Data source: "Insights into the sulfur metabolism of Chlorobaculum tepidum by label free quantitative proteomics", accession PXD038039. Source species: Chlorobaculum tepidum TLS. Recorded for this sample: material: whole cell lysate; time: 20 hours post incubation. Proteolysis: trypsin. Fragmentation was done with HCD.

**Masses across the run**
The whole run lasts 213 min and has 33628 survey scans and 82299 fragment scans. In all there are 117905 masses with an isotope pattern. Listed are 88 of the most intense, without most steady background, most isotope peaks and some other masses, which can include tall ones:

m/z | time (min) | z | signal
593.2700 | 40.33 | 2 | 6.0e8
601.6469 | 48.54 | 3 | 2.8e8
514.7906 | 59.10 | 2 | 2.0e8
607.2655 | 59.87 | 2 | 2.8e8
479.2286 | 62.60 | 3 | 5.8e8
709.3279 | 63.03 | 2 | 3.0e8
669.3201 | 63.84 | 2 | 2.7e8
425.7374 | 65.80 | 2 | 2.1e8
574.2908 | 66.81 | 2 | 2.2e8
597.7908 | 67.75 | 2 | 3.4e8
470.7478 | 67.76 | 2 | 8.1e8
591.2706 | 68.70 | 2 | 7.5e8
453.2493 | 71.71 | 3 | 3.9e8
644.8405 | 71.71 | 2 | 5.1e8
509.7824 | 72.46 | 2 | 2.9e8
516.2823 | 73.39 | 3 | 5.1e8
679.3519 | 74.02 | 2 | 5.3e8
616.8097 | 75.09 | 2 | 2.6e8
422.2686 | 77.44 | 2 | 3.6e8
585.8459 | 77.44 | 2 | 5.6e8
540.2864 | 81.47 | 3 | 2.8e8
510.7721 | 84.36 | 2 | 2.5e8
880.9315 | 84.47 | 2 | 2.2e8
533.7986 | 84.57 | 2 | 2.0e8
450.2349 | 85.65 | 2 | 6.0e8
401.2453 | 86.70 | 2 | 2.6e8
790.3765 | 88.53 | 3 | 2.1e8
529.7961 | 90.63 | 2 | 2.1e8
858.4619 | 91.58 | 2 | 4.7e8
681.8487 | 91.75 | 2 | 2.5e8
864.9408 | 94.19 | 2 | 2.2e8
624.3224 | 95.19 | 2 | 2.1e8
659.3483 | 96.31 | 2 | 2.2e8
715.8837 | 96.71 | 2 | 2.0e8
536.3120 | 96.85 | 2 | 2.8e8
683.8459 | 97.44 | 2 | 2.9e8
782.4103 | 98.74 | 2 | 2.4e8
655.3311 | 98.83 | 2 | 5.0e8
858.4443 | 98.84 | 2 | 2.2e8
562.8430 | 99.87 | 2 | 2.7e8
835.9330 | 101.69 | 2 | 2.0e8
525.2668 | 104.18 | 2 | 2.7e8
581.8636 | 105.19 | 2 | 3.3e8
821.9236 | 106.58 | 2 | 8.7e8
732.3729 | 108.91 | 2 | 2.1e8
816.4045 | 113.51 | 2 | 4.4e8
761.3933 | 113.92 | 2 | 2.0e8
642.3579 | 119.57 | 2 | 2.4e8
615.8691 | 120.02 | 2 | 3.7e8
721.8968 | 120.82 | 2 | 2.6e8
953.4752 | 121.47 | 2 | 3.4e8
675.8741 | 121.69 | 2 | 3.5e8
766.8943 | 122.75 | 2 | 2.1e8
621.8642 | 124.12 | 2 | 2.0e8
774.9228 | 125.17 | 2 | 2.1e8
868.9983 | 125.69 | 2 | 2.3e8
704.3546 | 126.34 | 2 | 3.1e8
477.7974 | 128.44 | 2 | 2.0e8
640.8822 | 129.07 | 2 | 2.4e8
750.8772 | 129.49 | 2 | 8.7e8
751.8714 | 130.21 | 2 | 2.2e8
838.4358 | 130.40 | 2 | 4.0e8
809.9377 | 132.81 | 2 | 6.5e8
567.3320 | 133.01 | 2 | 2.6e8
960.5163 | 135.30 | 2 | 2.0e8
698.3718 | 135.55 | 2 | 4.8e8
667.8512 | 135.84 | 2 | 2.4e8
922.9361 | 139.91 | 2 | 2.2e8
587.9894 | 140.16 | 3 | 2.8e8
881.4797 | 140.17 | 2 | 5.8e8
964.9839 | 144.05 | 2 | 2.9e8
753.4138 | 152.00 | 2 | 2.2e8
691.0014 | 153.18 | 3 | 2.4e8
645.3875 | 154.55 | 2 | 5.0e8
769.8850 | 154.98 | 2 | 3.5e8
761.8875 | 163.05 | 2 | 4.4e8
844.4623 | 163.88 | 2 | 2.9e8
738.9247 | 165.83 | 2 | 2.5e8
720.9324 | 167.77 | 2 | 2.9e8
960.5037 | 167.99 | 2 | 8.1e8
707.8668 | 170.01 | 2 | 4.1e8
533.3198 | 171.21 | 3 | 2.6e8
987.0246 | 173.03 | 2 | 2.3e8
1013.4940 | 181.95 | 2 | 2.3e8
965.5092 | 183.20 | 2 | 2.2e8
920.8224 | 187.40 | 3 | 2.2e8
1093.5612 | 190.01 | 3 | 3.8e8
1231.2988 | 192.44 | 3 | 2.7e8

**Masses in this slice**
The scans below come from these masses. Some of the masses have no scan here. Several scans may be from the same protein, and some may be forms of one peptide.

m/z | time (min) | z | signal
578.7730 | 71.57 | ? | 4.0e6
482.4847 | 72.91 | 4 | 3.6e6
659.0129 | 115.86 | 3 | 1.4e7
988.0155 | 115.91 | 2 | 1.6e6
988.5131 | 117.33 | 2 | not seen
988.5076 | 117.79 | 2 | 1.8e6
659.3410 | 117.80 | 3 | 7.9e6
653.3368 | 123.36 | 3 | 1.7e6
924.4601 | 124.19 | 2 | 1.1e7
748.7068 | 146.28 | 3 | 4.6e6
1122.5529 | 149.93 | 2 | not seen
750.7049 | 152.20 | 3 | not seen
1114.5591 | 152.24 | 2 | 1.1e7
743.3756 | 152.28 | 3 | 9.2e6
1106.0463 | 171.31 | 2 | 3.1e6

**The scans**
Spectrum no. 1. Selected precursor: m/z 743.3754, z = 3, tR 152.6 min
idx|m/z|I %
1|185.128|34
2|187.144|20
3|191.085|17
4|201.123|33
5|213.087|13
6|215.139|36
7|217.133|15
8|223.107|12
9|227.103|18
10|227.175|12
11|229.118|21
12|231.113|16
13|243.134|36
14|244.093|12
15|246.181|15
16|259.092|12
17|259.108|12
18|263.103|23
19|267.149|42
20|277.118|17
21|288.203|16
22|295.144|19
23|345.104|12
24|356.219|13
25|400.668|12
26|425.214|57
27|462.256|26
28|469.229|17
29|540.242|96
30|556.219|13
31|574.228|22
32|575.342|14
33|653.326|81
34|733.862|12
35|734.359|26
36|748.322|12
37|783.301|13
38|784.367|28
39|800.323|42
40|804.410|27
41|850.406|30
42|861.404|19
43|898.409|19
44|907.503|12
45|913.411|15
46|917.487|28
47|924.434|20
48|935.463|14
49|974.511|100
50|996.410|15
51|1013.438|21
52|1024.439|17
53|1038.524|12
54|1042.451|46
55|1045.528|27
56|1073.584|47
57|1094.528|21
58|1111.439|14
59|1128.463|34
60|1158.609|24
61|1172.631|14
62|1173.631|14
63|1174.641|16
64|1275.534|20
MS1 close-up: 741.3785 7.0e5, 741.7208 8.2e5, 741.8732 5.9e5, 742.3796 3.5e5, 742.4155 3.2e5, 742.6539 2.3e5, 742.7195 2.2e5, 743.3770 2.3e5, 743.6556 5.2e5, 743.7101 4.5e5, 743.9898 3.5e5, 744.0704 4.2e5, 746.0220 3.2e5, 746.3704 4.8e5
Best match: QAMENPEIEIVGINDLTDVK
Estimated confidence: almost certain
Protein: Glyceraldehyde-3-phosphate dehydrogenase (gapA, Q8KCE2)
Interpreted peaks: 246.181 = y2 | 462.256 = y4 | 575.342 = y5 | 804.410 = y7 | 917.487 = y8 | 974.511 = y9 | 1073.584 = y10 | 574.228 = b5 | 800.323 = b7 | 913.411 = b8 | 1042.451 = b9 | 556.219 = b5-H2O | 783.301 = b7-NH3 | 1024.439 = b9-H2O | 356.219 = int IEI | 469.229 = int PEIE

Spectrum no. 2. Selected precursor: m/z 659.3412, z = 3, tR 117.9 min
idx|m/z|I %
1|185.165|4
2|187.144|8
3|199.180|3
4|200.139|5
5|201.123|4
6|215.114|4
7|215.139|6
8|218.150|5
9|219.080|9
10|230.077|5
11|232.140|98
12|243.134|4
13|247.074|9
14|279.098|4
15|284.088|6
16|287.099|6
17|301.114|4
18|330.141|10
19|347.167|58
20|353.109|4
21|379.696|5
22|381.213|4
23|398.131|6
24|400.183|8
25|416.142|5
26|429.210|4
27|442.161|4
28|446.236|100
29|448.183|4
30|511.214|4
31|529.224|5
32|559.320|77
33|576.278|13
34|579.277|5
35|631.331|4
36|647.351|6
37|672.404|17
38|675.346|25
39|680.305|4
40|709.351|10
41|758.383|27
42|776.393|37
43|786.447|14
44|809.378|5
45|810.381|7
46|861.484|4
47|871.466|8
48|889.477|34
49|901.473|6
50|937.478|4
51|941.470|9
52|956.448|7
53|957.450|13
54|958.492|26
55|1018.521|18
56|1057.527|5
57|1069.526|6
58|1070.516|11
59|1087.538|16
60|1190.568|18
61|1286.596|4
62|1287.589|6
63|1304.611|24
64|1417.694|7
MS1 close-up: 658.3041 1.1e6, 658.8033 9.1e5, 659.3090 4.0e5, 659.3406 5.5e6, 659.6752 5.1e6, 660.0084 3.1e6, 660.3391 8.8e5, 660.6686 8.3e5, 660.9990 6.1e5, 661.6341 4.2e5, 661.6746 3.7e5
Best match: KFNGEVTIEGDNLIVN[+0.9840]GR
Estimated confidence: highly likely
Protein: Glyceraldehyde-3-phosphate dehydrogenase (gapA, Q8KCE2)
Interpreted peaks: 232.140 = y2 | 347.167 = y3 | 446.236 = y4 | 559.320 = y5 | 672.404 = y6 | 786.447 = y7 | 901.473 = y8 | 958.492 = y9 | 1087.538 = y10 | 576.278 = b5 | 675.346 = b6 | 776.393 = b7 | 889.477 = b8 | 1018.521 = b9 | 1190.568 = b11 | 1304.611 = b12 | 1417.694 = b13 | 709.351 = b13++ | 215.114 = y2-NH3 | 330.141 = y3-NH3 | 429.210 = y4-NH3 | 941.470 = y9-NH3 | 1069.526 = y10-H2O | 1070.516 = y10-NH3 | 758.383 = b7-H2O | 379.696 = b7-H2O++ | 871.466 = b8-H2O | 1057.527 = b10-H2O | 1286.596 = b12-H2O | 1287.589 = b12-NH3 | 647.351 = a6 | 861.484 = a8 | 187.144 = int TI-CO | 201.123 = int VT | 215.139 = int TI | 230.077 = int DN | 243.134 = int IE | 287.099 = int GDN | 301.114 = int NGE | 400.183 = int NGEV | 416.142 = int EGDN | 448.183 = int FNGE

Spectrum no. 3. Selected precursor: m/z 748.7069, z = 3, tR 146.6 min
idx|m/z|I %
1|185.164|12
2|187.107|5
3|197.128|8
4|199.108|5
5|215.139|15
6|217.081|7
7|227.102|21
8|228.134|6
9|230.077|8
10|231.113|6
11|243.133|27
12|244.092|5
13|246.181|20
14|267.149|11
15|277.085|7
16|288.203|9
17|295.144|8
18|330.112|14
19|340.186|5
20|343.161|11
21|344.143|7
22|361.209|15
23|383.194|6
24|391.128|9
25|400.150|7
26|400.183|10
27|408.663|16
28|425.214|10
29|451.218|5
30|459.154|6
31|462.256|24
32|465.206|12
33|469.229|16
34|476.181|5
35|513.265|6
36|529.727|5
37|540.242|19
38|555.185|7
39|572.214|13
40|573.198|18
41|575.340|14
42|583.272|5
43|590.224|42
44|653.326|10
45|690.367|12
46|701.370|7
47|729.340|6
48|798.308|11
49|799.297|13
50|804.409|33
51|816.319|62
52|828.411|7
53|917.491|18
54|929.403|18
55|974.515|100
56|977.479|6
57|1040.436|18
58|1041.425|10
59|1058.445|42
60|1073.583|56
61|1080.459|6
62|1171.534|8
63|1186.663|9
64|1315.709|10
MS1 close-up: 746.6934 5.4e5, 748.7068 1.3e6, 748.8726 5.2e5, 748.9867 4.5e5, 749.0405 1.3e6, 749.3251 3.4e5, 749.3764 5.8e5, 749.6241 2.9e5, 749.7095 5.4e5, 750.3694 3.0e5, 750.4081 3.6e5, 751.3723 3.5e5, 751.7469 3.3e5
Compared with scan 1, this peptide measures about 15.99 Da heavier. Shared peaks include that scan's y2, y4, y5, y7, y8, y9 and y10. Shifted by that mass: scan 1's b5 to 590.224, b7 to 816.319, b8 to 929.403, b9 to 1058.445.
Best match: QAM[+15.9949]ENPEIEIVGINDLTDVK
Estimated confidence: almost certain
Protein: Glyceraldehyde-3-phosphate dehydrogenase (gapA, Q8KCE2)
Interpreted peaks: 246.181 = y2 | 361.209 = y3 | 462.256 = y4 | 575.340 = y5 | 690.367 = y6 | 804.409 = y7 | 917.491 = y8 | 974.515 = y9 | 1073.583 = y10 | 1186.663 = y11 | 1315.709 = y12 | 476.181 = b4 | 590.224 = b5 | 816.319 = b7 | 929.403 = b8 | 1058.445 = b9 | 1171.534 = b10 | 330.112 = b3-NH3 | 459.154 = b4-NH3 | 572.214 = b5-H2O | 573.198 = b5-NH3 | 798.308 = b7-H2O | 799.297 = b7-NH3 | 1040.436 = b9-H2O | 1041.425 = b9-NH3 | 197.128 = int LT-H2O | 199.108 = int PE-CO | 215.139 = int LT | 217.081 = int TD | 227.102 = int PE | 228.134 = int IN | 230.077 = int ND | 243.133 = int EI | 244.092 = int EN | 277.085 = int M[+15.9949]E | 340.186 = int PEI | 343.161 = int IND | 391.128 = int M[+15.9949]EN | 400.183 = int GIND | 469.229 = int PEIE

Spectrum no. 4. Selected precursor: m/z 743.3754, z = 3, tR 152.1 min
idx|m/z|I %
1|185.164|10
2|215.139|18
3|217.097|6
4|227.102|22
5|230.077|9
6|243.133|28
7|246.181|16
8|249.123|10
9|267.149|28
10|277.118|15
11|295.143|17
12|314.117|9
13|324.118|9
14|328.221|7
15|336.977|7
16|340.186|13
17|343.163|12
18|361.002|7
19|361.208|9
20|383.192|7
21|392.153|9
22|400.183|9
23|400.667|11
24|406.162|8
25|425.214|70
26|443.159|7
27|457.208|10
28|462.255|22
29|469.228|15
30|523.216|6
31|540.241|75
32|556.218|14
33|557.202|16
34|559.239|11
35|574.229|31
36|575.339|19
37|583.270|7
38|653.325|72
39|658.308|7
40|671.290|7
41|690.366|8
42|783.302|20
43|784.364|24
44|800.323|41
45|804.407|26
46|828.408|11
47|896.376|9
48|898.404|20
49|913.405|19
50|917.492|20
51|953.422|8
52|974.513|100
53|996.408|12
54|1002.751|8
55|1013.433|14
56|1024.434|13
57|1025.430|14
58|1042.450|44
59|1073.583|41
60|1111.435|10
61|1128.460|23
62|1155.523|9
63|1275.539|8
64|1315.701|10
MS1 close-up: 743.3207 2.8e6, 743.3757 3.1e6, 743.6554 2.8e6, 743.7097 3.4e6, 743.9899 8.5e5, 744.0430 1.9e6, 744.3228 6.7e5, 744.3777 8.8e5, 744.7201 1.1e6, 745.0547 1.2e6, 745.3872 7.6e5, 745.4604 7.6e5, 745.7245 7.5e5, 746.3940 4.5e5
The same precursor as scan 1. Recurring here: that scan's b9, y2, y4, y5, y7, y8, y9 and y10.
Best match: QAMENPEIEIVGINDLTDVK
Estimated confidence: almost certain
Protein: Glyceraldehyde-3-phosphate dehydrogenase (gapA, Q8KCE2)
Interpreted peaks: 246.181 = y2 | 361.208 = y3 | 462.255 = y4 | 575.339 = y5 | 690.366 = y6 | 804.407 = y7 | 917.492 = y8 | 974.513 = y9 | 1073.583 = y10 | 1315.701 = y12 | 574.229 = b5 | 800.323 = b7 | 913.405 = b8 | 1042.450 = b9 | 1155.523 = b10 | 314.117 = b3-NH3 | 443.159 = b4-NH3 | 556.218 = b5-H2O | 557.202 = b5-NH3 | 783.302 = b7-NH3 | 896.376 = b8-NH3 | 1024.434 = b9-H2O | 1025.430 = b9-NH3 | 215.139 = int LT | 227.102 = int PE | 230.077 = int ND | 243.133 = int EI | 340.186 = int PEI | 343.163 = int IND | 400.183 = int GIND | 469.228 = int PEIE

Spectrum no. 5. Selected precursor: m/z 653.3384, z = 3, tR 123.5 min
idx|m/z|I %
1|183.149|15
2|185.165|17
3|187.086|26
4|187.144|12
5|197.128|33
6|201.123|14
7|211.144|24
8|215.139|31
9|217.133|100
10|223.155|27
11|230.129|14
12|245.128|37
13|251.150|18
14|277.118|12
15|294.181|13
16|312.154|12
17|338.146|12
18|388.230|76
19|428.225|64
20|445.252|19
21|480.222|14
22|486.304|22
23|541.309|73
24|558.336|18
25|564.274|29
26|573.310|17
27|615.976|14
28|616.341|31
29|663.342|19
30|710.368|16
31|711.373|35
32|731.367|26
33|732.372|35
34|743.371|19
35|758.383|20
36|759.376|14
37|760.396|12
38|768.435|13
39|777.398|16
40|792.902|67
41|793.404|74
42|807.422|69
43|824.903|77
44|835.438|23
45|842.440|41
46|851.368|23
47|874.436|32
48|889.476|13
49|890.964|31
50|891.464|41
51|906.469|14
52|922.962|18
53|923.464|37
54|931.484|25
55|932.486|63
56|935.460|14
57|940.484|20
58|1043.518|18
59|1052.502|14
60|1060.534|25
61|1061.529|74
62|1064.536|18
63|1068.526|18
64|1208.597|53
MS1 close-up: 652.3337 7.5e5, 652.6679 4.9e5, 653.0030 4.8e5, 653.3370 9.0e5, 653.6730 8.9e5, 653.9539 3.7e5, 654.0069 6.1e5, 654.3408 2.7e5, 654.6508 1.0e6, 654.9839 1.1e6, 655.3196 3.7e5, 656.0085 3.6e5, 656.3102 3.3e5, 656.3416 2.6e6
Best match: unknown

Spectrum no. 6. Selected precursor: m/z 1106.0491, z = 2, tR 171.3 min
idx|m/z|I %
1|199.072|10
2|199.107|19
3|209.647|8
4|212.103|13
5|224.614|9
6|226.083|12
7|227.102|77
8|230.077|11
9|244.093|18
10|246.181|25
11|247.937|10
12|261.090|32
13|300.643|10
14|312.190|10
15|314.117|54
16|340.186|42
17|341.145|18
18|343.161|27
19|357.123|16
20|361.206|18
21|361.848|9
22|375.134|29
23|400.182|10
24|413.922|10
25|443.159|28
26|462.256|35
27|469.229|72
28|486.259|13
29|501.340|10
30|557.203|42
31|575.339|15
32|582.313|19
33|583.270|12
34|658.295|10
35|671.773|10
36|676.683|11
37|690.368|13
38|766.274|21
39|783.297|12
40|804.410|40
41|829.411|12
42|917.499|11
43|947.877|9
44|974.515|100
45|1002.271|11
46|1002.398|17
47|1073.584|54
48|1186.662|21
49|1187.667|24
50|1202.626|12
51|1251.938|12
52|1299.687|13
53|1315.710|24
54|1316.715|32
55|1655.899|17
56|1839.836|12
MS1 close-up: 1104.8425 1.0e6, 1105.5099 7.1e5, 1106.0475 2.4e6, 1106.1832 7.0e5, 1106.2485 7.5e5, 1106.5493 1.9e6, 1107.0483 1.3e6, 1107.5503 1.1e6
Relative to scan 1, the neutral mass is about 17.02 Da lighter. Recurring here: that scan's y2, y4, y5, y7, y8, y9 and y10. Moved by the same mass: that scan's b5 to 557.203, b7 to 783.297.
Best match: [-17.0265]-QAMENPEIEIVGINDLTDVK
Estimated confidence: almost certain
Protein: Glyceraldehyde-3-phosphate dehydrogenase (gapA, Q8KCE2)
Interpreted peaks: 246.181 = y2 | 361.206 = y3 | 462.256 = y4 | 575.339 = y5 | 690.368 = y6 | 804.410 = y7 | 917.499 = y8 | 974.515 = y9 | 1073.584 = y10 | 1186.662 = y11 | 1315.710 = y12 | 314.117 = b3 | 443.159 = b4 | 557.203 = b5 | 783.297 = b7 | 766.274 = b7-NH3 | 199.107 = int PE-CO | 212.103 = int NP | 226.083 = int EN-H2O | 227.102 = int PE | 230.077 = int ND | 244.093 = int EN | 261.090 = int ME | 340.186 = int PEI | 341.145 = int ENP | 343.161 = int IND | 357.123 = int MEN-H2O | 375.134 = int MEN | 400.182 = int GIND | 469.229 = int PEIE | 582.313 = int PEIEI | 1187.667 = y11 M+1 | 1316.715 = y12 M+1

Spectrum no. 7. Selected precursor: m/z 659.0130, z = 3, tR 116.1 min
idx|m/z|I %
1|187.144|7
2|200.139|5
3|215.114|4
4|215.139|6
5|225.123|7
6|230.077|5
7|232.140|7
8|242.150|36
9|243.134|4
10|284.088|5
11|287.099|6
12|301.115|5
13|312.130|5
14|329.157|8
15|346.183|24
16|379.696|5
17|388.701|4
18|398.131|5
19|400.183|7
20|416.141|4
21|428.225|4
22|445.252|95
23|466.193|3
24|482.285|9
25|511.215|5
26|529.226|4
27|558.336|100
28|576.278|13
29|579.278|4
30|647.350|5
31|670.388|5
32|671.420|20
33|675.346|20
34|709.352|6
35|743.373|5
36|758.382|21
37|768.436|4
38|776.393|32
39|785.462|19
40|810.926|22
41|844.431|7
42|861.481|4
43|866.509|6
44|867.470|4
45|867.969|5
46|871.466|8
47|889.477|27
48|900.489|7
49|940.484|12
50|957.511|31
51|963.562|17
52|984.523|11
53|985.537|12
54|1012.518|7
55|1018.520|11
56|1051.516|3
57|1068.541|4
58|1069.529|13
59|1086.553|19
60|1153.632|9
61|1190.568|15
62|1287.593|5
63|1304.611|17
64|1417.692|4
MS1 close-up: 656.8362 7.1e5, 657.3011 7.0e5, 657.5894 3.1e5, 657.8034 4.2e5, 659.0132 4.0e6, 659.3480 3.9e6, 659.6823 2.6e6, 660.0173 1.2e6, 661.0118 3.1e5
Compared with scan 2, this peptide measures about 0.98 Da lighter. Shared peaks include that scan's b7, b8, b9, b11, b12, b13, b13++ and y2. Shifted by that mass: that scan's y3 to 346.183, y4 to 445.252, y5 to 558.336, y6 to 671.420, y7 to 785.462.
Best match: KFNGEVTIEGDNLIVNGR
Estimated confidence: almost certain
Protein: Glyceraldehyde-3-phosphate dehydrogenase (gapA, Q8KCE2)
Interpreted peaks: 232.140 = y2 | 346.183 = y3 | 445.252 = y4 | 558.336 = y5 | 671.420 = y6 | 785.462 = y7 | 900.489 = y8 | 957.511 = y9 | 1086.553 = y10 | 576.278 = b5 | 675.346 = b6 | 776.393 = b7 | 388.701 = b7++ | 889.477 = b8 | 1018.520 = b9 | 1190.568 = b11 | 1304.611 = b12 | 1417.692 = b13 | 709.352 = b13++ | 215.114 = y2-NH3 | 329.157 = y3-NH3 | 428.225 = y4-NH3 | 768.436 = y7-NH3 | 940.484 = y9-NH3 | 1068.541 = y10-H2O | 1069.529 = y10-NH3 | 758.382 = b7-H2O | 379.696 = b7-H2O++ | 871.466 = b8-H2O | 1287.593 = b12-NH3 | 647.350 = a6 | 861.481 = a8 | 187.144 = int TI-CO | 215.139 = int TI | 225.123 = int IE-H2O | 230.077 = int DN | 243.134 = int IE | 287.099 = int GDN | 301.115 = int NGE | 400.183 = int NGEV | 416.141 = int EGDN

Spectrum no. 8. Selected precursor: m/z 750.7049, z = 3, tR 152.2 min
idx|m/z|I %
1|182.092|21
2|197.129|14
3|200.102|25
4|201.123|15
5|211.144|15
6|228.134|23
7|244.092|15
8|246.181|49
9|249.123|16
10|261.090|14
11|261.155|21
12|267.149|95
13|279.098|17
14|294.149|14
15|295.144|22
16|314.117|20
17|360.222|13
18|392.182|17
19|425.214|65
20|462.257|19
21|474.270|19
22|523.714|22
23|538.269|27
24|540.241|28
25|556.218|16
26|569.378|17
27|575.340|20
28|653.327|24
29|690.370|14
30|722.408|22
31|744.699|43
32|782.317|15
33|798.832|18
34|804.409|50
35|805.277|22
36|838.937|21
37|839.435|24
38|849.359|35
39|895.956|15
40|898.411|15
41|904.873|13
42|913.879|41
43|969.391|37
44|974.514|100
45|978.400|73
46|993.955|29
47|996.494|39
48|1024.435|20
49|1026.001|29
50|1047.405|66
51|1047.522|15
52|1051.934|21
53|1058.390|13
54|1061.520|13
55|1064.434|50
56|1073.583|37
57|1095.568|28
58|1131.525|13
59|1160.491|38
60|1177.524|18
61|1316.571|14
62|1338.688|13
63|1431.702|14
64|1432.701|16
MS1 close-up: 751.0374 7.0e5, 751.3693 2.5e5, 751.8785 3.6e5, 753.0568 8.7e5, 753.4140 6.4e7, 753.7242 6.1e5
Compared with scan 1, this peptide measures about 21.99 Da heavier. The peaks in common include that scan's y2, y4, y5, y7, y9 and y10. Moved by the same mass: scan 1's b9 to 1064.434.
Best match: QAMENPEIEIVGINDLTDVK with a sodium ion in place of a proton (+21.982 Da) (unlocalised)
Estimated confidence: highly likely
Protein: Glyceraldehyde-3-phosphate dehydrogenase (gapA, Q8KCE2)
Interpreted peaks: 246.181 = y2 | 462.257 = y4 | 575.340 = y5 | 690.370 = y6 | 804.409 = y7 | 974.514 = y9 | 1073.583 = y10 | 838.937 = y15++ | 895.956 = y16++ | 1026.001 = y18++ | 1061.520 = y19++ | 200.102 = b2 | 1064.434 = b9 | 1177.524 = b10 | 182.092 = b2-H2O | 314.117 = b3-NH3 | 556.218 = b5-H2O | 805.277 = b7-NH3 | 1047.405 = b9-NH3 | 1160.491 = b10-NH3 | 1316.571 = b12-NH3 | 744.699 = precursor-H2O+++ | 228.134 = int IN | 244.092 = int EN | 261.090 = int ME | 839.435 = y15++ M+1

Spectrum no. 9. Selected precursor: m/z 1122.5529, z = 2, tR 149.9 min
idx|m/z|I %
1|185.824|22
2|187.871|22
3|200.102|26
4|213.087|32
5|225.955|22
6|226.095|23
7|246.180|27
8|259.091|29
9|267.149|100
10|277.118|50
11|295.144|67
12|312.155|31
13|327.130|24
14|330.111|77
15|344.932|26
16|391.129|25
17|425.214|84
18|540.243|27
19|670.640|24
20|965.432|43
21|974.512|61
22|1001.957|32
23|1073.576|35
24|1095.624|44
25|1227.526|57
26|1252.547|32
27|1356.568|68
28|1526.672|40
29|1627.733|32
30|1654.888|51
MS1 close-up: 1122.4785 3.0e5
The same neutral mass as scan 3, at another charge, but 3 min later. Recurring here: scan 3's y2, y9 and y10.
Best match: QAM[+15.9949]ENPEIEIVGINDLTDVK
Estimated confidence: highly likely
Protein: Glyceraldehyde-3-phosphate dehydrogenase (gapA, Q8KCE2)
Interpreted peaks: 246.180 = y2 | 974.512 = y9 | 1073.576 = y10 | 1654.888 = y15 | 200.102 = b2 | 330.111 = b3-NH3 | 391.129 = int M[+15.9949]EN

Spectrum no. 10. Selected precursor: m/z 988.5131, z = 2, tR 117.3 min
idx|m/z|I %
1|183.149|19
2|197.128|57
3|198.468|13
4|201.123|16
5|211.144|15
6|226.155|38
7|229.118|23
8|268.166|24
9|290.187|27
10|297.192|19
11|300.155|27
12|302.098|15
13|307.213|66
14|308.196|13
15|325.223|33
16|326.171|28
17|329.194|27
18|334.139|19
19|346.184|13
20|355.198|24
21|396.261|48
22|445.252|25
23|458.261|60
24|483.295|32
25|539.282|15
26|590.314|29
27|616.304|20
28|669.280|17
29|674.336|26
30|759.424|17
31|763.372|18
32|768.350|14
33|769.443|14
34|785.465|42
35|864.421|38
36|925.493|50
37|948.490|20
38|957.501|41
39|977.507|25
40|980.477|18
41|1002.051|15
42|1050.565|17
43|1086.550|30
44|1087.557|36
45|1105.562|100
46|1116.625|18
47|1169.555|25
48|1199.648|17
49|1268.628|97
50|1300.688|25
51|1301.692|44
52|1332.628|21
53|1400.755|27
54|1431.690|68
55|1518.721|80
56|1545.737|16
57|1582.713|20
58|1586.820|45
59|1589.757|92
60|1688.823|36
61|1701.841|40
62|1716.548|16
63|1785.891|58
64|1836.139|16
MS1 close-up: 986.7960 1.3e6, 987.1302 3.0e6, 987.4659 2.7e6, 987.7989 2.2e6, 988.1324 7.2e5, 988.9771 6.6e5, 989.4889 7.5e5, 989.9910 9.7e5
Best match: KFNGEVTIEGDNLIVNGR via the M+1 peak
Estimated confidence: about even
Other possibilities: KFN[+0.9840]GEVTIEGDNLIVNGR - about even
A deamidated peptide is hard to tell from a heavier isotope of the unmodified one.
Protein: Glyceraldehyde-3-phosphate dehydrogenase (gapA, Q8KCE2)
Interpreted peaks under the best match: 346.184 = y3 | 445.252 = y4 | 785.465 = y7 | 957.501 = y9 | 1086.550 = y10 | 1199.648 = y11 | 1300.688 = y12 | 1087.557 = y10 M+1 | 1301.692 = y12 M+1

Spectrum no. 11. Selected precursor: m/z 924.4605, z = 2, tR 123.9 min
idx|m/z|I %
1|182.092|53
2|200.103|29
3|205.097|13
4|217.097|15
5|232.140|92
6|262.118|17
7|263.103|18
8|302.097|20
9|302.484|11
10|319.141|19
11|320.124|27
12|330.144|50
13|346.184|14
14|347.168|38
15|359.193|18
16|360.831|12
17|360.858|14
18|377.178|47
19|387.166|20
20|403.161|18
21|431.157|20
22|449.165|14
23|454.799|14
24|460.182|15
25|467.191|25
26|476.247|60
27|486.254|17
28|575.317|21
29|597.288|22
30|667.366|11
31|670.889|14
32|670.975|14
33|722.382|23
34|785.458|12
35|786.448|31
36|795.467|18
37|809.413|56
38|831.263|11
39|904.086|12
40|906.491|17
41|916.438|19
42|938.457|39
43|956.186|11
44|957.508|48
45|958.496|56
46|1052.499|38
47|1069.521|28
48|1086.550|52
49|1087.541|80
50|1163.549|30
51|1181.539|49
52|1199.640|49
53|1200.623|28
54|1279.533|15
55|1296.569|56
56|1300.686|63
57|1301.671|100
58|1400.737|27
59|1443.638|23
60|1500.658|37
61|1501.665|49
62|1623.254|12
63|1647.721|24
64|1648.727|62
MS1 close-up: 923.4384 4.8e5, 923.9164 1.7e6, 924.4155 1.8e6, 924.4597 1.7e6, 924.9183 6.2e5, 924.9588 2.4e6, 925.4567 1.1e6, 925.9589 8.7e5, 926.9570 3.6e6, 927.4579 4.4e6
Compared with scan 2, this peptide measures about 128.10 Da lighter. Recurring here: that scan's y2, y3, y7, y9 and y10.
Best match: FNGEVTIEGDNLIVN[+0.9840]GR
Estimated confidence: highly likely
Protein: Glyceraldehyde-3-phosphate dehydrogenase (gapA, Q8KCE2)
Interpreted peaks: 232.140 = y2 | 347.168 = y3 | 786.448 = y7 | 958.496 = y9 | 1087.541 = y10 | 1200.623 = y11 | 1301.671 = y12 | 1400.737 = y13 | 262.118 = b2 | 319.141 = b3 | 330.144 = y3-NH3 | 1069.521 = y10-H2O | 431.157 = b4-NH3 | 302.097 = int EGD

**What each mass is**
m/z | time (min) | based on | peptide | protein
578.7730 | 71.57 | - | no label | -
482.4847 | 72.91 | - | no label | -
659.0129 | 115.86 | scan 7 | KFNGEVTIEGDNLIVNGR | gapA
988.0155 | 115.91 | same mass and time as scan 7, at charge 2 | KFNGEVTIEGDNLIVNGR | gapA
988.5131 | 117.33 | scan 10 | KFNGEVTIEGDNLIVNGR via the M+1 peak (uncertain) | gapA
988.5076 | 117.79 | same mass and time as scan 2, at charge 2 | KFNGEVTIEGDNLIVN[+0.9840]GR | gapA
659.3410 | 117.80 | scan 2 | KFNGEVTIEGDNLIVN[+0.9840]GR | gapA
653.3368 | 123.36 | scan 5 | no label | -
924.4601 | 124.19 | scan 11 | FNGEVTIEGDNLIVN[+0.9840]GR | gapA
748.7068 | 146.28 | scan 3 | QAM[+15.9949]ENPEIEIVGINDLTDVK | gapA
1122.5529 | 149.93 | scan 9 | QAM[+15.9949]ENPEIEIVGINDLTDVK | gapA
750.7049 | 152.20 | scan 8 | QAMENPEIEIVGINDLTDVK + a sodium ion in place of a proton (+21.982 Da) (site open) | gapA
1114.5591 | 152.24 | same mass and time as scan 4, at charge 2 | QAMENPEIEIVGINDLTDVK | gapA
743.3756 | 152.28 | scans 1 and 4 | QAMENPEIEIVGINDLTDVK | gapA
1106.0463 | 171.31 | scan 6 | [-17.0265]-QAMENPEIEIVGINDLTDVK | gapA

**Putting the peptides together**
- Scans 1, 2, 3, 4, 6, 7, 8, 9, 10 and 11: 3 peptides of Glyceraldehyde-3-phosphate dehydrogenase (gapA, Q8KCE2). These scans cover residues 21-40 and 54-71 of its 334 residues.